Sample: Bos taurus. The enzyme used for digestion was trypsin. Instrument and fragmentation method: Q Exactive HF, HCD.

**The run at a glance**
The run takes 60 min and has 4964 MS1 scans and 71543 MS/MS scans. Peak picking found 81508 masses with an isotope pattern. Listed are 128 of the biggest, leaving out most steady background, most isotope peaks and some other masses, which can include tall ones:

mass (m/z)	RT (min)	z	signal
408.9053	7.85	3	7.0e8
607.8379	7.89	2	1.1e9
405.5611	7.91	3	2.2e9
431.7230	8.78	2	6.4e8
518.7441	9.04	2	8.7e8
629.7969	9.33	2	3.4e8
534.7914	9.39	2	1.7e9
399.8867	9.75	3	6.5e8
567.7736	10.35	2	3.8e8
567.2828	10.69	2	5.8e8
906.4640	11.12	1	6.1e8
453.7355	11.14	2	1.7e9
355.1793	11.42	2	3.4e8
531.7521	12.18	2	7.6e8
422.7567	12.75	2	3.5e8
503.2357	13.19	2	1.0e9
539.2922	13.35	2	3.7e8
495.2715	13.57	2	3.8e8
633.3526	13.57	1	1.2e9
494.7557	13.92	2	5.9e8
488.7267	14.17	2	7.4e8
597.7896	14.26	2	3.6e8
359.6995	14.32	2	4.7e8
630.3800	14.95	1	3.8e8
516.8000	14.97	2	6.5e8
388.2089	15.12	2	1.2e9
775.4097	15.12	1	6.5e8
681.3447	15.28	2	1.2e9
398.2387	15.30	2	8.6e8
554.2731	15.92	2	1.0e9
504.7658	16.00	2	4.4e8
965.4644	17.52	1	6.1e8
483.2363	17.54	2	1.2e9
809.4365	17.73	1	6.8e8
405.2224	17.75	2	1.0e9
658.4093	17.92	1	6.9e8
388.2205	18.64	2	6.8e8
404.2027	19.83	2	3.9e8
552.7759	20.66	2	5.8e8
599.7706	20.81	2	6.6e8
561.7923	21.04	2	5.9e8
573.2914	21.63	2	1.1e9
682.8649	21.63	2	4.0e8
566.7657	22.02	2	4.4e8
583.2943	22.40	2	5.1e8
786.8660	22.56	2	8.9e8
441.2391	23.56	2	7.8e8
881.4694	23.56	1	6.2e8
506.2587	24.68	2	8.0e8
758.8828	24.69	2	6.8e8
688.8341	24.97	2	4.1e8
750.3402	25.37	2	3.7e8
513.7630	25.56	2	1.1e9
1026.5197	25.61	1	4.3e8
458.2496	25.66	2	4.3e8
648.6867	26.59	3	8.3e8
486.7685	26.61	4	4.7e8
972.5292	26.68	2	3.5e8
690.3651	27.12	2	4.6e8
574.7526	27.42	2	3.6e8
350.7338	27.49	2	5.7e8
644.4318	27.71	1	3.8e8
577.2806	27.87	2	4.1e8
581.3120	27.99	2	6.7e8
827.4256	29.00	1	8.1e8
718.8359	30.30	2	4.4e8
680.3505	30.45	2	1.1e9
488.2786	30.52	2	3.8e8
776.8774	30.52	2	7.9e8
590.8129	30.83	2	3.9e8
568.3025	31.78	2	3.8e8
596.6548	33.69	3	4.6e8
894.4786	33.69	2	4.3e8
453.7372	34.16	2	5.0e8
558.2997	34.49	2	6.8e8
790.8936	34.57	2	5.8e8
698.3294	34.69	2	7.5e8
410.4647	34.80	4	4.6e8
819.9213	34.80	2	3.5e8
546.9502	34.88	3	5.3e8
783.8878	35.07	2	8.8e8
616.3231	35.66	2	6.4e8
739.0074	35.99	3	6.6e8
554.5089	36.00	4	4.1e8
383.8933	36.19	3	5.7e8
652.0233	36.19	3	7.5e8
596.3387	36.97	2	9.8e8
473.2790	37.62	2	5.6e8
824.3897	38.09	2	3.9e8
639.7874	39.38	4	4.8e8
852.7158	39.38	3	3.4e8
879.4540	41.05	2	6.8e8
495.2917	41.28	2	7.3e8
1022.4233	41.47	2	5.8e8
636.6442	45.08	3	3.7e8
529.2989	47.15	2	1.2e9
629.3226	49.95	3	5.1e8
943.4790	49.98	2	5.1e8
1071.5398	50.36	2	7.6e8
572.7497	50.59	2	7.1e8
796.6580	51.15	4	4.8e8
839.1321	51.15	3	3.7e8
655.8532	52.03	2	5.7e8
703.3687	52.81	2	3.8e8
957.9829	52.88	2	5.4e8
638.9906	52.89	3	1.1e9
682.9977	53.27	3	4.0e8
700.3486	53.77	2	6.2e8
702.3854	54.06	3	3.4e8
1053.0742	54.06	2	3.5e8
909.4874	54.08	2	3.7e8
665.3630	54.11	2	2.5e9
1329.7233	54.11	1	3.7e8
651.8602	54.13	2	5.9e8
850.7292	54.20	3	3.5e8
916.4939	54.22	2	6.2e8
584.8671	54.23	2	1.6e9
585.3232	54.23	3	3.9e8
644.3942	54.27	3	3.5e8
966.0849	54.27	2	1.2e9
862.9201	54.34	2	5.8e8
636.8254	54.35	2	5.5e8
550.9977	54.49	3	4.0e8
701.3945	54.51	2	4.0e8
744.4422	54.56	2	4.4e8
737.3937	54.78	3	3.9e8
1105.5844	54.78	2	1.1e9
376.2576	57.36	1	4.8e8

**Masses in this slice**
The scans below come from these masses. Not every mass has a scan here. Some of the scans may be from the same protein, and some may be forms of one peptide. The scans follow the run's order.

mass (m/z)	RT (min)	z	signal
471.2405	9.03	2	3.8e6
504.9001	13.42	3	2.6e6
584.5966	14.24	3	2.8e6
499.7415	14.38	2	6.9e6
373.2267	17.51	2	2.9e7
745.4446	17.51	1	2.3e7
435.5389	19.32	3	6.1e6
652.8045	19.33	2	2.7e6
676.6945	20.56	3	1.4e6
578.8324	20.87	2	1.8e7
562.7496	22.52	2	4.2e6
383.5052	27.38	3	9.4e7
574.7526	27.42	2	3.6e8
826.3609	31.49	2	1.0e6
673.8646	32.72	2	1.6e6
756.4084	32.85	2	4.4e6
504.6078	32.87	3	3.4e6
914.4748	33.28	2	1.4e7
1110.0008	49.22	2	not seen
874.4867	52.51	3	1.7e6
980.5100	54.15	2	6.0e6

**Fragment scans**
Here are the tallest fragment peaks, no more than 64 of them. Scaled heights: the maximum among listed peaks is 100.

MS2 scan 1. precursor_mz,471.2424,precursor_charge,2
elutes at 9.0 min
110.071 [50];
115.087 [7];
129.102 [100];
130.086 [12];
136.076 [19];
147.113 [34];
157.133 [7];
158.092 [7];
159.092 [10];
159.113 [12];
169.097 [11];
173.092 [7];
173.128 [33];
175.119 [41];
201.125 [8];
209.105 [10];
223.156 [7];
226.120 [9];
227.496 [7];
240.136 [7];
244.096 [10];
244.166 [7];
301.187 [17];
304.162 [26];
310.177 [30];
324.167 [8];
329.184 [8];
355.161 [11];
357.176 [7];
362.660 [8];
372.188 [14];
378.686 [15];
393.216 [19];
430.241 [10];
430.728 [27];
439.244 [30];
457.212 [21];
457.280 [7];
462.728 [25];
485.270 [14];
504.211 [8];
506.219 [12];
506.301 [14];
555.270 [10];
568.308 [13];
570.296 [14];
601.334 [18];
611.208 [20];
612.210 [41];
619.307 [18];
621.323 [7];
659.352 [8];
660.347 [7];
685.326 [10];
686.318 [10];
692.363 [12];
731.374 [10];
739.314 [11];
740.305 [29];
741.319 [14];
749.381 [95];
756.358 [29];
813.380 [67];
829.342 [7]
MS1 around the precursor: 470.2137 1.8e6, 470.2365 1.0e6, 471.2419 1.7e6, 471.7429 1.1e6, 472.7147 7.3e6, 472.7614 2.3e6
Marked peaks:
mz,ion
129.102,y1-H2O
130.086,y1-NH3
136.076,imm Y
147.113,y1
169.097,b2-NH3
240.136,b3-NH3
244.096,internal GAD
310.177,y2
355.161,b4-NH3
357.176,internal GADI
372.188,b4
378.686,y6++
393.216,y3-CH4SO
439.244,parent-CH4SO++
457.212,y3
457.280,a5
462.728,parent-NH3++
485.270,b5
506.301,y4-CH4SO
568.308,b6-CH4SO
570.296,y4
621.323,y5-CH4SO
685.326,y5
692.363,y6-CH4SO
731.374,b7-CH4SO
749.381,y7-CH4SO
756.358,y6
813.380,y7
Interpretation: KGADIM[Oxidation]YK
Certainty: 99%
From: ADP/ATP translocase 3 (SLC25A6, P32007)

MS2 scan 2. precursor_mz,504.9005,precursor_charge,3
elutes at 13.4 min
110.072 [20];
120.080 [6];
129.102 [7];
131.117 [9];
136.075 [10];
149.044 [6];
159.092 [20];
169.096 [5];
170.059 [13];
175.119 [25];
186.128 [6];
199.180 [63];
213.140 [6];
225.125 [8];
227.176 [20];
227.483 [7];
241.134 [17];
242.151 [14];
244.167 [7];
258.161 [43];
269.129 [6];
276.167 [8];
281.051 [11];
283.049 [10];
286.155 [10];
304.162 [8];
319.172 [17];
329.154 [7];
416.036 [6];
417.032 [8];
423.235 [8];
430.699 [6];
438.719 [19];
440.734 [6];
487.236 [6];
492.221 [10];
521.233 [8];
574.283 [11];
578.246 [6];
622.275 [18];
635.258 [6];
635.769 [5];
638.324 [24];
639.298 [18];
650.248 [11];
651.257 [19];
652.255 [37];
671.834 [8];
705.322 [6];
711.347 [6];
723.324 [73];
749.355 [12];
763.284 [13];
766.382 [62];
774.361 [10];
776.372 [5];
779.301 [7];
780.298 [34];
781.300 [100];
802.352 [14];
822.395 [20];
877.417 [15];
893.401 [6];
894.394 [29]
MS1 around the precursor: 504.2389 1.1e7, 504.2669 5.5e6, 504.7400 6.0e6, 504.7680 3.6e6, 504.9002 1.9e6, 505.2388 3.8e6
Marked peaks:
mz,ion
110.072,imm H
120.080,imm F
129.102,y1-H2O
136.075,imm Y
244.167,y2
329.154,b3
492.221,b4
574.283,y5
578.246,b9++
635.258,b10++
639.298,b5
711.347,y6
774.361,a6
802.352,b6
Interpretation: RGDYFYHSENPK
Certainty: 90%
From: Transmembrane protein 43 (TMEM43, A0AAA9S182)

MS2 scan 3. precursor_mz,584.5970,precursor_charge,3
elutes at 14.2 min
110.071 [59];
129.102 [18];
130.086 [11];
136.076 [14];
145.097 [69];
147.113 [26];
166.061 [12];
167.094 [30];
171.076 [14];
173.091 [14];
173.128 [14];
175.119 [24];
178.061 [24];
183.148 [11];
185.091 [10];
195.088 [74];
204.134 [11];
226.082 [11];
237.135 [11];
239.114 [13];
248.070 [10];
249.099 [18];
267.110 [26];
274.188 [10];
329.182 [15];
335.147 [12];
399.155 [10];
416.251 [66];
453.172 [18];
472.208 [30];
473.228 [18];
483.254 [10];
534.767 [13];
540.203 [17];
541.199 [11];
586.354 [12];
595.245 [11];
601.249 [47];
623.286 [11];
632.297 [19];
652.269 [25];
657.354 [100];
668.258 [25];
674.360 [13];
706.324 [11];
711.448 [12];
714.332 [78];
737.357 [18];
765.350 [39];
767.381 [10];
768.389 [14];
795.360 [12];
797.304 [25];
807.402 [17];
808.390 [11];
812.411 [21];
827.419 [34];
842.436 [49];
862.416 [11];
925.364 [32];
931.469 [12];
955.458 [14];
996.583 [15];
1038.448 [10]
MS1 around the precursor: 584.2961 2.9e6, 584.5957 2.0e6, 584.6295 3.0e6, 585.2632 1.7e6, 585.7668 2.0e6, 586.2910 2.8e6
Marked peaks:
mz,ion
110.071,imm H
175.119,y1
239.114,a2
249.099,b2-H2O
267.110,b2
335.147,y2
399.155,b7++
453.172,b4
472.208,y3
540.203,b5
601.249,y4
668.258,b6
706.324,y11-NH3++
714.332,y5
797.304,b7
827.419,y6
925.364,b8
1038.448,b9
Interpretation: HEGESQEQILEHC[Carbamidomethyl]R
Certainty: 99%
From: Cysteine sulfinic acid decarboxylase (CSAD, A0AAA9T8U5)

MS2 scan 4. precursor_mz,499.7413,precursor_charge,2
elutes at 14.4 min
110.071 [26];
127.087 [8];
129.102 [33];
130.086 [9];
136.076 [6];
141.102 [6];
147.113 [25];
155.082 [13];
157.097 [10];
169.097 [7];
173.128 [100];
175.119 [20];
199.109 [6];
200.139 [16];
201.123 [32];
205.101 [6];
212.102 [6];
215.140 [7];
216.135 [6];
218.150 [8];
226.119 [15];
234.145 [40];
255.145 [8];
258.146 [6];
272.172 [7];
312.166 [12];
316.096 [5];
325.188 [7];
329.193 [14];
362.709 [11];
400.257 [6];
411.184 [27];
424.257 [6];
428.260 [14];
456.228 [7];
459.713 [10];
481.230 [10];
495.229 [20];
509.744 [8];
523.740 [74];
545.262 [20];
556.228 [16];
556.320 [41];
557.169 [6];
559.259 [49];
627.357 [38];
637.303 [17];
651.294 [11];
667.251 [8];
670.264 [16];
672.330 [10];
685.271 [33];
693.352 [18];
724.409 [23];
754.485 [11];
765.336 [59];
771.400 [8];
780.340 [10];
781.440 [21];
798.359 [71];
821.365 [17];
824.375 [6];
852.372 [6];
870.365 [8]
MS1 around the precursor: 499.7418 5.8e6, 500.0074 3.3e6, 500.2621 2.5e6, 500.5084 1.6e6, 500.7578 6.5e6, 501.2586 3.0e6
Marked peaks:
mz,ion
129.102,y1-H2O
130.086,y1-NH3
147.113,y1
173.128,a2
201.123,b2
216.135,y2-H2O
234.145,y2
456.228,y8++
685.271,y6
765.336,b7
780.340,y7-H2O
798.359,y7
824.375,a8
852.372,b8
Interpretation: SLLEGQDSK plus a sodium ion in place of a proton (+21.982 Da), site not determined
Certainty: 90%
From: IF rod domain-containing protein (KRT13, A0A3Q1LJB2)

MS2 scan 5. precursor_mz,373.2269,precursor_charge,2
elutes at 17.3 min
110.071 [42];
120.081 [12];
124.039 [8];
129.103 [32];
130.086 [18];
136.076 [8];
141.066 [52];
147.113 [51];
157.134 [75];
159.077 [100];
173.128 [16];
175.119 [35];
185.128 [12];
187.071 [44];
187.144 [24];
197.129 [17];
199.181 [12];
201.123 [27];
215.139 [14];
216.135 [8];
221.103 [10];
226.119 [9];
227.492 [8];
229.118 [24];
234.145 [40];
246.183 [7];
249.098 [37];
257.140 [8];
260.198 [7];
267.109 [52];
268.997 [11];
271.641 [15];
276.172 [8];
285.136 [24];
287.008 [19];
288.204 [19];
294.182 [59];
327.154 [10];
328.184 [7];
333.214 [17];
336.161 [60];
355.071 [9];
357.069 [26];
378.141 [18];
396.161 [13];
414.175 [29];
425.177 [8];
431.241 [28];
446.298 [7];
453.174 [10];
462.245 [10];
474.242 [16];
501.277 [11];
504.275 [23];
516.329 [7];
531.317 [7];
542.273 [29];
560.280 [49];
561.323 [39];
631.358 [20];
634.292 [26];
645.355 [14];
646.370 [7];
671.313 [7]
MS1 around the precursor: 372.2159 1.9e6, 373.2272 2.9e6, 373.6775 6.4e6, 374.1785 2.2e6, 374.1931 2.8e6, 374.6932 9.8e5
Marked peaks:
mz,ion
129.103,y1-H2O
130.086,y1-NH3
147.113,y1
157.134,a2
185.128,b2
215.139,y4-NH3++
216.135,y2-H2O
234.145,y2
333.214,y3
446.298,y4
561.323,y5
Interpretation: IADLVSK
Certainty: 95%
From: General transcription and DNA repair factor IIH helicase subunit XPD (ERCC2, A6QLJ0)

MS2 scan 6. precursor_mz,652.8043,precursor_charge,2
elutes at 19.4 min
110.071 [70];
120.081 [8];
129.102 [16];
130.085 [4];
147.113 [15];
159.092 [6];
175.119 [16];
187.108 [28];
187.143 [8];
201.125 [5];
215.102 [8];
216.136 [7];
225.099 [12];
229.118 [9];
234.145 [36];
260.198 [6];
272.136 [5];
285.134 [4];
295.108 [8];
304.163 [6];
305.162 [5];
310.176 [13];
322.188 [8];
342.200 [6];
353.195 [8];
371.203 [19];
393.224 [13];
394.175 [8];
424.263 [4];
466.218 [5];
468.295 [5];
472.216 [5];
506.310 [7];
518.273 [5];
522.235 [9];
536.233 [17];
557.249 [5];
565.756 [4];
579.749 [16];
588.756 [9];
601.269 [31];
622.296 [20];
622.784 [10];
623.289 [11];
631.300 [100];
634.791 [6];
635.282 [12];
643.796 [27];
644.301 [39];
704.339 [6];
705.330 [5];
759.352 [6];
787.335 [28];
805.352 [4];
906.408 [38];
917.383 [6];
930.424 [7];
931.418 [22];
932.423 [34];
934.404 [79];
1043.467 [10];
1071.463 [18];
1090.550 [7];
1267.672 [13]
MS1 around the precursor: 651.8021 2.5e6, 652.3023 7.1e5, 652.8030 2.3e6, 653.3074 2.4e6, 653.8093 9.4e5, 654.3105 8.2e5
Marked peaks:
mz,ion
110.071,imm H
120.081,imm F
129.102,y1-H2O
130.085,y1-NH3
147.113,y1
159.092,imm W
216.136,y2-H2O
225.099,internal HS
234.145,y2
272.136,b2
285.134,internal FH
353.195,y3-H2O
371.203,y3
394.175,b6++
472.216,b4
518.273,y4
536.233,b8++
565.756,y9-H2O++
579.749,b9++
643.796,parent-H2O++
644.301,parent-H2O++ isotope
787.335,b6
906.408,a7
917.383,b7-NH3
934.404,b7
1043.467,a8
1071.463,b8
Interpretation: RDAEEWFHSK
Certainty: 99%
From: IF rod domain-containing protein (KRT13, A0A3Q1LJB2)

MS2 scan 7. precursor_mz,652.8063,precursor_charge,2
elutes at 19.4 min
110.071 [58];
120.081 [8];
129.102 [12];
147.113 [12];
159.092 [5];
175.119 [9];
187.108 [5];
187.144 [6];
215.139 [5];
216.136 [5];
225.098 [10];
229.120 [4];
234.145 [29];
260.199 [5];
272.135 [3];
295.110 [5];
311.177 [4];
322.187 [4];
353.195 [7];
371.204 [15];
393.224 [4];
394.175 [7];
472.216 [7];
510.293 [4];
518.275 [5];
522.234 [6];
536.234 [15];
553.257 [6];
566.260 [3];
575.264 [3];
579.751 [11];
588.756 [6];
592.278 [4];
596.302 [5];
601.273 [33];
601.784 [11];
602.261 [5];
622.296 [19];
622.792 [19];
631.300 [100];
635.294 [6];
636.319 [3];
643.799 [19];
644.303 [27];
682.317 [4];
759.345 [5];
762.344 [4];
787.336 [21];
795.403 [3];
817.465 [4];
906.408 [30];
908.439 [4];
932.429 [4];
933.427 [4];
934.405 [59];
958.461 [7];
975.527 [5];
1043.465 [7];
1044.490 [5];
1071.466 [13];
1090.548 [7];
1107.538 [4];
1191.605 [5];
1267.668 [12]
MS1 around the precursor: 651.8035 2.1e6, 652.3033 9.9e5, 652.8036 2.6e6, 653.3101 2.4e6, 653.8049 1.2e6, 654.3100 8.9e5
The same precursor as scan 6 and at about the same time. Recurring here: scan 6's b7, b8, b8++, b9++, y1, y2, y3 and y4.
Marked peaks:
mz,ion
110.071,imm H
120.081,imm F
129.102,y1-H2O
147.113,y1
159.092,imm W
216.136,y2-H2O
225.098,internal HS
234.145,y2
272.135,b2
353.195,y3-H2O
371.204,y3
394.175,b6++
472.216,b4
518.275,y4
536.234,b8++
579.751,b9++
643.799,parent-H2O++
644.303,parent-H2O++ isotope
759.345,a6
787.336,b6
906.408,a7
934.405,b7
1043.465,a8
1071.466,b8
Interpretation: RDAEEWFHSK
Certainty: 99%
From: IF rod domain-containing protein (KRT13, A0A3Q1LJB2)

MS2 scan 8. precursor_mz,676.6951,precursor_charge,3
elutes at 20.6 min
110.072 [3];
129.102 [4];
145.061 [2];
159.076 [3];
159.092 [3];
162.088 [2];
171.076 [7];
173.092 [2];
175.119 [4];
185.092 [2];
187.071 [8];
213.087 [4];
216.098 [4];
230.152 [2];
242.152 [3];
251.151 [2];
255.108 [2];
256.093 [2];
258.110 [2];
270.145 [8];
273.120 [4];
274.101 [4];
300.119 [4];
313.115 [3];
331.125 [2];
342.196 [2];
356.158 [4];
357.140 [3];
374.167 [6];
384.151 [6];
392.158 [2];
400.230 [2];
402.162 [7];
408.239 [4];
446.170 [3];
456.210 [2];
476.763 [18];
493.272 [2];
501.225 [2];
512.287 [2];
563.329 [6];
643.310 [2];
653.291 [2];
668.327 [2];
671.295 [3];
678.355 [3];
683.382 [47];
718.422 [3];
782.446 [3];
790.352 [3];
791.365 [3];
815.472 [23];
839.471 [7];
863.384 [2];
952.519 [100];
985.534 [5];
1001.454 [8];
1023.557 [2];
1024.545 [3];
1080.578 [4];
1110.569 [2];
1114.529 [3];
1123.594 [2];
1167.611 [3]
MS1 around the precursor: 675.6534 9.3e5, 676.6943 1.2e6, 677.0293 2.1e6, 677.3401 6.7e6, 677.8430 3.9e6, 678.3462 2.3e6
Marked peaks:
mz,ion
173.092,b2
175.119,y1
400.230,y3-NH3
408.239,y7++
501.225,b10++
718.422,y6
790.352,b8
815.472,y7
1001.454,b10
1114.529,b11
Interpretation: ATSGTKEDPNLVPSITNKR
Certainty: 90%
From: Cytochrome c oxidase subunit 5B, mitochondrial (COX5B, P00428)

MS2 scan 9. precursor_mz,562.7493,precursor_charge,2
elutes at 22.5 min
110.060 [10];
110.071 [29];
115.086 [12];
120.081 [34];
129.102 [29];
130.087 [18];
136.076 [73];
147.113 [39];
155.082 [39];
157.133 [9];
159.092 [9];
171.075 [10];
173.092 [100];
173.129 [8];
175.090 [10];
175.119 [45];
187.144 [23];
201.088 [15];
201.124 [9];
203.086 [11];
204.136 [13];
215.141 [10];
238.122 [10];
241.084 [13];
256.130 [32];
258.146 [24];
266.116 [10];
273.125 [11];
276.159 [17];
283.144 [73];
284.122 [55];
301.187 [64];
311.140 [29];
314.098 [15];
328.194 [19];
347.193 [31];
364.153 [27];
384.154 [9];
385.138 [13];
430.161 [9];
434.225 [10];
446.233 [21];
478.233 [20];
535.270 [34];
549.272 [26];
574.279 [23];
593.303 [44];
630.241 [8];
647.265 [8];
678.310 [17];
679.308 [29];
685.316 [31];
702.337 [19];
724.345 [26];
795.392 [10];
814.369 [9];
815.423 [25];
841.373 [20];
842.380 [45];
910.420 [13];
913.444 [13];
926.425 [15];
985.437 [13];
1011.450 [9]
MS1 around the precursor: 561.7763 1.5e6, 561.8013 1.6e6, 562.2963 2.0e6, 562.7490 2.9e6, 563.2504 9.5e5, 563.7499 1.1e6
Marked peaks:
mz,ion
129.102,y1-H2O
130.087,y1-NH3
136.076,imm Y
147.113,y1
256.130,a2
258.146,y2-H2O
266.116,b2-H2O
276.159,y2
284.122,b2
347.193,y3
364.153,internal YEA
430.161,b3-NH3
478.233,y4
549.272,y5
630.241,b5-NH3
647.265,b5
678.310,y6
841.373,y7
Interpretation: [Delta:H(2)C(2)]-EQYEAMAEK
Certainty: 80%
From: IF rod domain-containing protein (KRT13, A0A3Q1LJB2), if the peptide is right

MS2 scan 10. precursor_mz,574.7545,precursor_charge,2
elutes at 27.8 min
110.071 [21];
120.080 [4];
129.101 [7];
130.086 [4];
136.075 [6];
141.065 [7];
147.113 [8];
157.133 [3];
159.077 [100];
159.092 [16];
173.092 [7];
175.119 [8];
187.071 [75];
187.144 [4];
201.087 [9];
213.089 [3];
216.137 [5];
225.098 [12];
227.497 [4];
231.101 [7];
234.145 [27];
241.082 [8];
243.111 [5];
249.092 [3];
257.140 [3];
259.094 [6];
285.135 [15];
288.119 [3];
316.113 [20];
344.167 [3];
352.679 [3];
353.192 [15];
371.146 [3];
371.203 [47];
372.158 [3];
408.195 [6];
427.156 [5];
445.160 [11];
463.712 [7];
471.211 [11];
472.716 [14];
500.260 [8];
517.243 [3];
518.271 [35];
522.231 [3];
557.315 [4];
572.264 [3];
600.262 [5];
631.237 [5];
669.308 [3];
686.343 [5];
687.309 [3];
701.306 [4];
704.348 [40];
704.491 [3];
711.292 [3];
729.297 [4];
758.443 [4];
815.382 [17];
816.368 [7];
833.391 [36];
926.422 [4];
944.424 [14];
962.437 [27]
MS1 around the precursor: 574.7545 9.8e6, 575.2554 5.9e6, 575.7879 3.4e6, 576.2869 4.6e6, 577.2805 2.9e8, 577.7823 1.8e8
Compared with scan 6, this peptide measures about 156.10 Da lighter. Shared peaks include scan 6's y1, y2, y3 and y4. Shifted by that mass: that scan's b4 to 316.113 (b3 here), b6 to 631.237 (b5 here).
Marked peaks:
mz,ion
110.071,imm H
120.080,imm F
129.101,y1-H2O
130.086,y1-NH3
147.113,y1
159.077,a2
159.092,imm W
173.092,internal AE-CO
187.071,b2
201.087,internal AE
216.137,y2-H2O
225.098,internal HS
234.145,y2
241.082,internal EE-H2O
257.140,internal FH-CO
259.094,internal EE
285.135,internal FH
288.119,a3
316.113,b3
344.167,y5-NH3++
352.679,y5++
353.192,y3-H2O
371.203,y3
408.195,y6-H2O++
445.160,b4
471.211,internal WFH
472.716,y7-H2O++
500.260,y4-H2O
517.243,y8++
518.271,y4
631.237,b5
686.343,y5-H2O
704.348,y5
815.382,y6-H2O
816.368,y6-NH3
833.391,y6
944.424,y7-H2O
962.437,y7
Interpretation: DAEEWFHSK
Certainty: 99%
From: IF rod domain-containing protein (KRT13, A0A3Q1LJB2)

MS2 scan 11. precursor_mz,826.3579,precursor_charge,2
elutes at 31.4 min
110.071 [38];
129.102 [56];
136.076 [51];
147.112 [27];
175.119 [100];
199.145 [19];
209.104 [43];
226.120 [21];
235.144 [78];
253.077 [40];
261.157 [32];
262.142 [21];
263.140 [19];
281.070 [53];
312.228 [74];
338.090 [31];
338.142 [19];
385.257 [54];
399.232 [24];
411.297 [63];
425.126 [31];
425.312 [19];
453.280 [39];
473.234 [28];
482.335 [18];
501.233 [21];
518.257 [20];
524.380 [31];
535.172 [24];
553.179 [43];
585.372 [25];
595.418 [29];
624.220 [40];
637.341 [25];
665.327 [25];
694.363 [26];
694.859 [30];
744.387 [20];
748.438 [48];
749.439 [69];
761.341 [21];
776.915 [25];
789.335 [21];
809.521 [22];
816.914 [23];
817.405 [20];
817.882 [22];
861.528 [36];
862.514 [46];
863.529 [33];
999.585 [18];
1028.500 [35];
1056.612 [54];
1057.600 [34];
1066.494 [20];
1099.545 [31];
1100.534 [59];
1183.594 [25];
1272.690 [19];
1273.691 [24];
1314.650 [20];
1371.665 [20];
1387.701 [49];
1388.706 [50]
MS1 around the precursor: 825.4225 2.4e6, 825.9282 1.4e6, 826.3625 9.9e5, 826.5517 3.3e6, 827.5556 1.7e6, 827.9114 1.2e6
Marked peaks:
mz,ion
110.071,imm H
129.102,y1-H2O
136.076,imm Y
147.112,y1
253.077,a2
262.142,y2
281.070,b2
338.090,b3
425.126,b4
501.233,y4-NH3
518.257,y4
535.172,b5-H2O
553.179,b5
624.220,b6
665.327,y5
1028.500,y8
1099.545,y9
1314.650,y11
1371.665,y12
Interpretation: C[Pyro-carbamidomethyl]HGSQASYLFQQDK
Certainty: 75%
From: Cysteine sulfinic acid decarboxylase (CSAD, A0AAA9T8U5), if the peptide is right

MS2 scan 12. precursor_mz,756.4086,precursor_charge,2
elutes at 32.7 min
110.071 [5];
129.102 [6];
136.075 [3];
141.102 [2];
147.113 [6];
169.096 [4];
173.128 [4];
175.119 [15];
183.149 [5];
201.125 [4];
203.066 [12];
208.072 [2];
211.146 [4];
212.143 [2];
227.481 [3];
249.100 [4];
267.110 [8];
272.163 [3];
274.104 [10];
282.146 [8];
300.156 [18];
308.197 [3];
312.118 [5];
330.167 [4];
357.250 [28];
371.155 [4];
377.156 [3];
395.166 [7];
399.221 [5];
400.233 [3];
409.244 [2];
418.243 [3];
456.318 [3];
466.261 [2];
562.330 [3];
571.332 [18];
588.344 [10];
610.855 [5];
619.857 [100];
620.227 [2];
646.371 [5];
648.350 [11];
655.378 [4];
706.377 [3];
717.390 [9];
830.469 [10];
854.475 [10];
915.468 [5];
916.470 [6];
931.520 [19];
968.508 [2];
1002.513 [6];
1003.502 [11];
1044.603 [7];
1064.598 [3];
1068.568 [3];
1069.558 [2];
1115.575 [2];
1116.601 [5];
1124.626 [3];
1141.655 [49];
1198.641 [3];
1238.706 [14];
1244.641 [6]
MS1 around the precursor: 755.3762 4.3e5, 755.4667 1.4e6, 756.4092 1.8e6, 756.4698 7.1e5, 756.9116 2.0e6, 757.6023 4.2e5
Marked peaks:
mz,ion
141.102,internal AP-CO
169.096,internal AP
175.119,y1
183.149,internal PL-CO
203.066,b2
211.146,internal PL
274.104,b3
282.146,internal LEG-H2O
300.156,internal LEG
308.197,internal PPL
371.155,b4
400.233,y3-H2O
409.244,internal PPLT
418.243,y3
466.261,y8++
562.330,y10-H2O++
571.332,y10++
588.344,y5
610.855,y11-H2O++
619.857,y11++
646.371,y12-H2O++
655.378,y12++
717.390,y6
830.469,y7
931.520,y8
1044.603,y9
1124.626,y10-NH3
1141.655,y10
1238.706,y11
Interpretation: SDAPPLTLEGIKDR
Certainty: 99%
From: Acyl carrier protein, mitochondrial (NDUFAB1, P52505)

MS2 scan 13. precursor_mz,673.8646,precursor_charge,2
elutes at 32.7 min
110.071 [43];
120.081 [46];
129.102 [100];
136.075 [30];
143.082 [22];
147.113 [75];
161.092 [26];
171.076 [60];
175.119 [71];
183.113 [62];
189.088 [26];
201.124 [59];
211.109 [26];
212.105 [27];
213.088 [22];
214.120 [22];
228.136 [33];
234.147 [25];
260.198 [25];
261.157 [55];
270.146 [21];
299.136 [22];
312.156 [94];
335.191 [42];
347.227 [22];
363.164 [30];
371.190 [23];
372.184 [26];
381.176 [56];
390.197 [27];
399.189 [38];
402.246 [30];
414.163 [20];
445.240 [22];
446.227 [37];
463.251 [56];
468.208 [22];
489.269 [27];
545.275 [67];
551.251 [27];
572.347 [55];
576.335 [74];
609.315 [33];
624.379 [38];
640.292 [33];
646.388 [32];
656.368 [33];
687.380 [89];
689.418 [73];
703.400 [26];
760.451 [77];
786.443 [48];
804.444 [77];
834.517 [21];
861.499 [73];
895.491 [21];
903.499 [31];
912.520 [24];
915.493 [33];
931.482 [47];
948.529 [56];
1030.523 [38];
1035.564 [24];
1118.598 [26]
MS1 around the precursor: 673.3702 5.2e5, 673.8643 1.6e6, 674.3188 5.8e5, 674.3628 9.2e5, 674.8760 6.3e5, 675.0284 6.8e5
Marked peaks:
mz,ion
129.102,y1-H2O
147.113,y1
201.124,a2
211.109,b2-H2O
234.147,y2
270.146,internal VT[Dehydrated]S
312.156,b3
335.191,y3
371.190,a4
381.176,b4-H2O
399.189,b4
445.240,y4-H2O
446.227,y4-NH3
463.251,y4
468.208,b5-H2O
576.335,y5
640.292,b7-H2O
689.418,y6
760.451,y7
861.499,y8
948.529,y9
1035.564,y10
1118.598,y11
Interpretation: EVT[Dehydrated]SSTALIQTSK
Certainty: 70%
Alternatives: E[Dehydrated]VTSSTALIQTSK (15%)
From: IF rod domain-containing protein (KRT13, A0A3Q1LJB2)

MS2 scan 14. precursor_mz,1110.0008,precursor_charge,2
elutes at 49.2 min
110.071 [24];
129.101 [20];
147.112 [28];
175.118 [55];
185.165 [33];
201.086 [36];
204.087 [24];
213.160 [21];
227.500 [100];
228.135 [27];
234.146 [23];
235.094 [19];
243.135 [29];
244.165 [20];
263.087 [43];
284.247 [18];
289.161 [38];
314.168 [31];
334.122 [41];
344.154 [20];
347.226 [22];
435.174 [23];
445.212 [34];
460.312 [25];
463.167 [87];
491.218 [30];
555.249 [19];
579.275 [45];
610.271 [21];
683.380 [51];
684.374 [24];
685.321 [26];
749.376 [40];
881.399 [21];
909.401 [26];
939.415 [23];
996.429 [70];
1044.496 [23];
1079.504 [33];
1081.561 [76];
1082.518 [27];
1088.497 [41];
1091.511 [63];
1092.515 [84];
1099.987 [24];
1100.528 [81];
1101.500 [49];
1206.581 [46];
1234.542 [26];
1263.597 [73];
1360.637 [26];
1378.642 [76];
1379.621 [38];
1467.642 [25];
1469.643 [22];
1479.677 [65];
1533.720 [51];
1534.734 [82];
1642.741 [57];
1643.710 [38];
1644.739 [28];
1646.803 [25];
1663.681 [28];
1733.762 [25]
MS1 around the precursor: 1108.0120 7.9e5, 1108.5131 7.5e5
Marked peaks:
mz,ion
129.101,y1-H2O
147.112,y1
235.094,a2
263.087,b2
314.168,internal AEI
334.122,b3
435.174,a4
445.212,internal MAEI
463.167,b4
579.275,y5
749.376,y7
909.401,y8
1091.511,y10-H2O
1092.515,y10-NH3
1206.581,y11
1263.597,y12
1360.637,y13-H2O
1378.642,y13
1479.677,y14
1642.741,y15
Interpretation: MMAEIYTN[Deamidated]GPISC[Carbamidomethyl]GIMATEK with an M+1 precursor
Certainty: 90%
From: Cathepsin Z (CTSZ, P05689)

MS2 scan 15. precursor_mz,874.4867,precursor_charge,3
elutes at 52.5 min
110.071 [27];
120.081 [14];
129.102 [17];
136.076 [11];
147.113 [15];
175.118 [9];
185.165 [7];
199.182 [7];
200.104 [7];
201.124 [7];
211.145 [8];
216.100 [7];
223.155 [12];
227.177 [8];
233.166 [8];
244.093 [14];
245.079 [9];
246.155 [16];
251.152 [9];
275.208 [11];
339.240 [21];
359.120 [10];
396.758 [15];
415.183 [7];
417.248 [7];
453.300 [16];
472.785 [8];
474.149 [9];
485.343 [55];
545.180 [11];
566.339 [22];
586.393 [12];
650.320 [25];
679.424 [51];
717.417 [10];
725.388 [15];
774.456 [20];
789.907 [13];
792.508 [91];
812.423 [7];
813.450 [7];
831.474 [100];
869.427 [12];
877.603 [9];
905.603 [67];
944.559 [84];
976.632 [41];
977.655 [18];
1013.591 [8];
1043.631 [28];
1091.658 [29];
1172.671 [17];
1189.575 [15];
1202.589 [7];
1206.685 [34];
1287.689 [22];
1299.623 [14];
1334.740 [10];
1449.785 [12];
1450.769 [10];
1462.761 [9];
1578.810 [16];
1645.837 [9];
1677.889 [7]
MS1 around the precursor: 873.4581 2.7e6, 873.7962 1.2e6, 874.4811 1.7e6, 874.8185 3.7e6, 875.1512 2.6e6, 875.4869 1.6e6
Marked peaks:
mz,ion
129.102,y1-H2O
147.113,y1
199.182,internal LL-CO
211.145,internal PL
216.100,internal DQ-CO
227.177,internal LL
244.093,internal DQ
245.079,internal DE
275.208,y2
339.240,internal PLK
359.120,internal DDQ
396.758,b7++
415.183,internal LADD
453.300,b8++
472.785,y9++
474.149,internal DDQD
485.343,y4
566.339,b5
586.393,y5
679.424,b6
725.388,b13++
774.456,y7
789.907,b14++
792.508,b7
831.474,y8
877.603,a8
905.603,b8
944.559,y9
976.632,b9
1043.631,y10
1091.658,b10
1172.671,y11
1206.685,b11
1287.689,y12
1334.740,b12
1449.785,b13
1578.810,b14
1677.889,b15
Interpretation: RPNVVLLLADDQDEVLGGMTPLKK
Certainty: 99%
From: N-acetylglucosamine-6-sulfatase (GNS, Q1LZH9)

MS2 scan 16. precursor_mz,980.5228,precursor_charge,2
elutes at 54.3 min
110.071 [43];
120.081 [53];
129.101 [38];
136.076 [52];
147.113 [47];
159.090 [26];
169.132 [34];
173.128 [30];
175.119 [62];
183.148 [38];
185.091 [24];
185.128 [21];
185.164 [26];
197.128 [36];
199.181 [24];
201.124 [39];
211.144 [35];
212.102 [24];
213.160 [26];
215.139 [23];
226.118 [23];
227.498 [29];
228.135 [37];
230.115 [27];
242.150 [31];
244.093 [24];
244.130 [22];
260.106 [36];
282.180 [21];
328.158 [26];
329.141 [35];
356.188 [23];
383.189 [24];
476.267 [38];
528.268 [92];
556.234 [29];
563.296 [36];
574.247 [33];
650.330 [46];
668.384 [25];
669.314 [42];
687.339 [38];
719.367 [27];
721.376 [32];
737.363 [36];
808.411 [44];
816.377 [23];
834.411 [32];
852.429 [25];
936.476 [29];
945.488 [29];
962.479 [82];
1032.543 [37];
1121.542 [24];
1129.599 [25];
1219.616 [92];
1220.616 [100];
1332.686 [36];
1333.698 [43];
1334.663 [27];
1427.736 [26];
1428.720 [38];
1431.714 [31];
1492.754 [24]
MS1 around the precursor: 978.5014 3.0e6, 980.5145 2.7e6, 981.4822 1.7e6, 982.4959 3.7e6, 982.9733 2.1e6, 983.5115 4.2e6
Marked peaks: none
Interpretation: not identified

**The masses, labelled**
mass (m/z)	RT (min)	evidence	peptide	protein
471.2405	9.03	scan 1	KGADIM[Oxidation]YK	SLC25A6
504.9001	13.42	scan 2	RGDYFYHSENPK	TMEM43
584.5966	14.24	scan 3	HEGESQEQILEHC[Carbamidomethyl]R	CSAD
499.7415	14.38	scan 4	SLLEGQDSK and a sodium ion in place of a proton (+21.982 Da), position not fixed by the fragments	KRT13
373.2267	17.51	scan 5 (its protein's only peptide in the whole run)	IADLVSK	ERCC2 (rests on one peptide)
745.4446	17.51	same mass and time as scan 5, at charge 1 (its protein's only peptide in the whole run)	IADLVSK	ERCC2 (rests on one peptide)
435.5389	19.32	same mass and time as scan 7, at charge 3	RDAEEWFHSK	KRT13
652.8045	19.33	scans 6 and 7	RDAEEWFHSK	KRT13
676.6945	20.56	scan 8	ATSGTKEDPNLVPSITNKR	COX5B
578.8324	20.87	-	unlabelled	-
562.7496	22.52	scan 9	[Delta:H(2)C(2)]-EQYEAMAEK (uncertain)	KRT13, if the peptide is right
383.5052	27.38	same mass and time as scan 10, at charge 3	DAEEWFHSK	KRT13
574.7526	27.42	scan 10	DAEEWFHSK	KRT13
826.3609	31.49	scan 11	C[Pyro-carbamidomethyl]HGSQASYLFQQDK (uncertain)	CSAD, if the peptide is right
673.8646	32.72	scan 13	EVT[Dehydrated]SSTALIQTSK (site uncertain)	KRT13
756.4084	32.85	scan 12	SDAPPLTLEGIKDR	NDUFAB1
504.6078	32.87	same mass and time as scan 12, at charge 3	SDAPPLTLEGIKDR	NDUFAB1
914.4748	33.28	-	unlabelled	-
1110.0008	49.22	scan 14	MMAEIYTN[Deamidated]GPISC[Carbamidomethyl]GIMATEK with an M+1 precursor	CTSZ
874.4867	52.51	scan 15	RPNVVLLLADDQDEVLGGMTPLKK	GNS
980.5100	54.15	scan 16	unlabelled	-

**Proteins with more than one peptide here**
- Scans 4, 6, 7, 10 and 13: 4 peptides of IF rod domain-containing protein (KRT13, A0A3Q1LJB2). These scans cover residues 286-295, 302-314 and 403-411 of its 415 residues. Scan 9 may belong here too.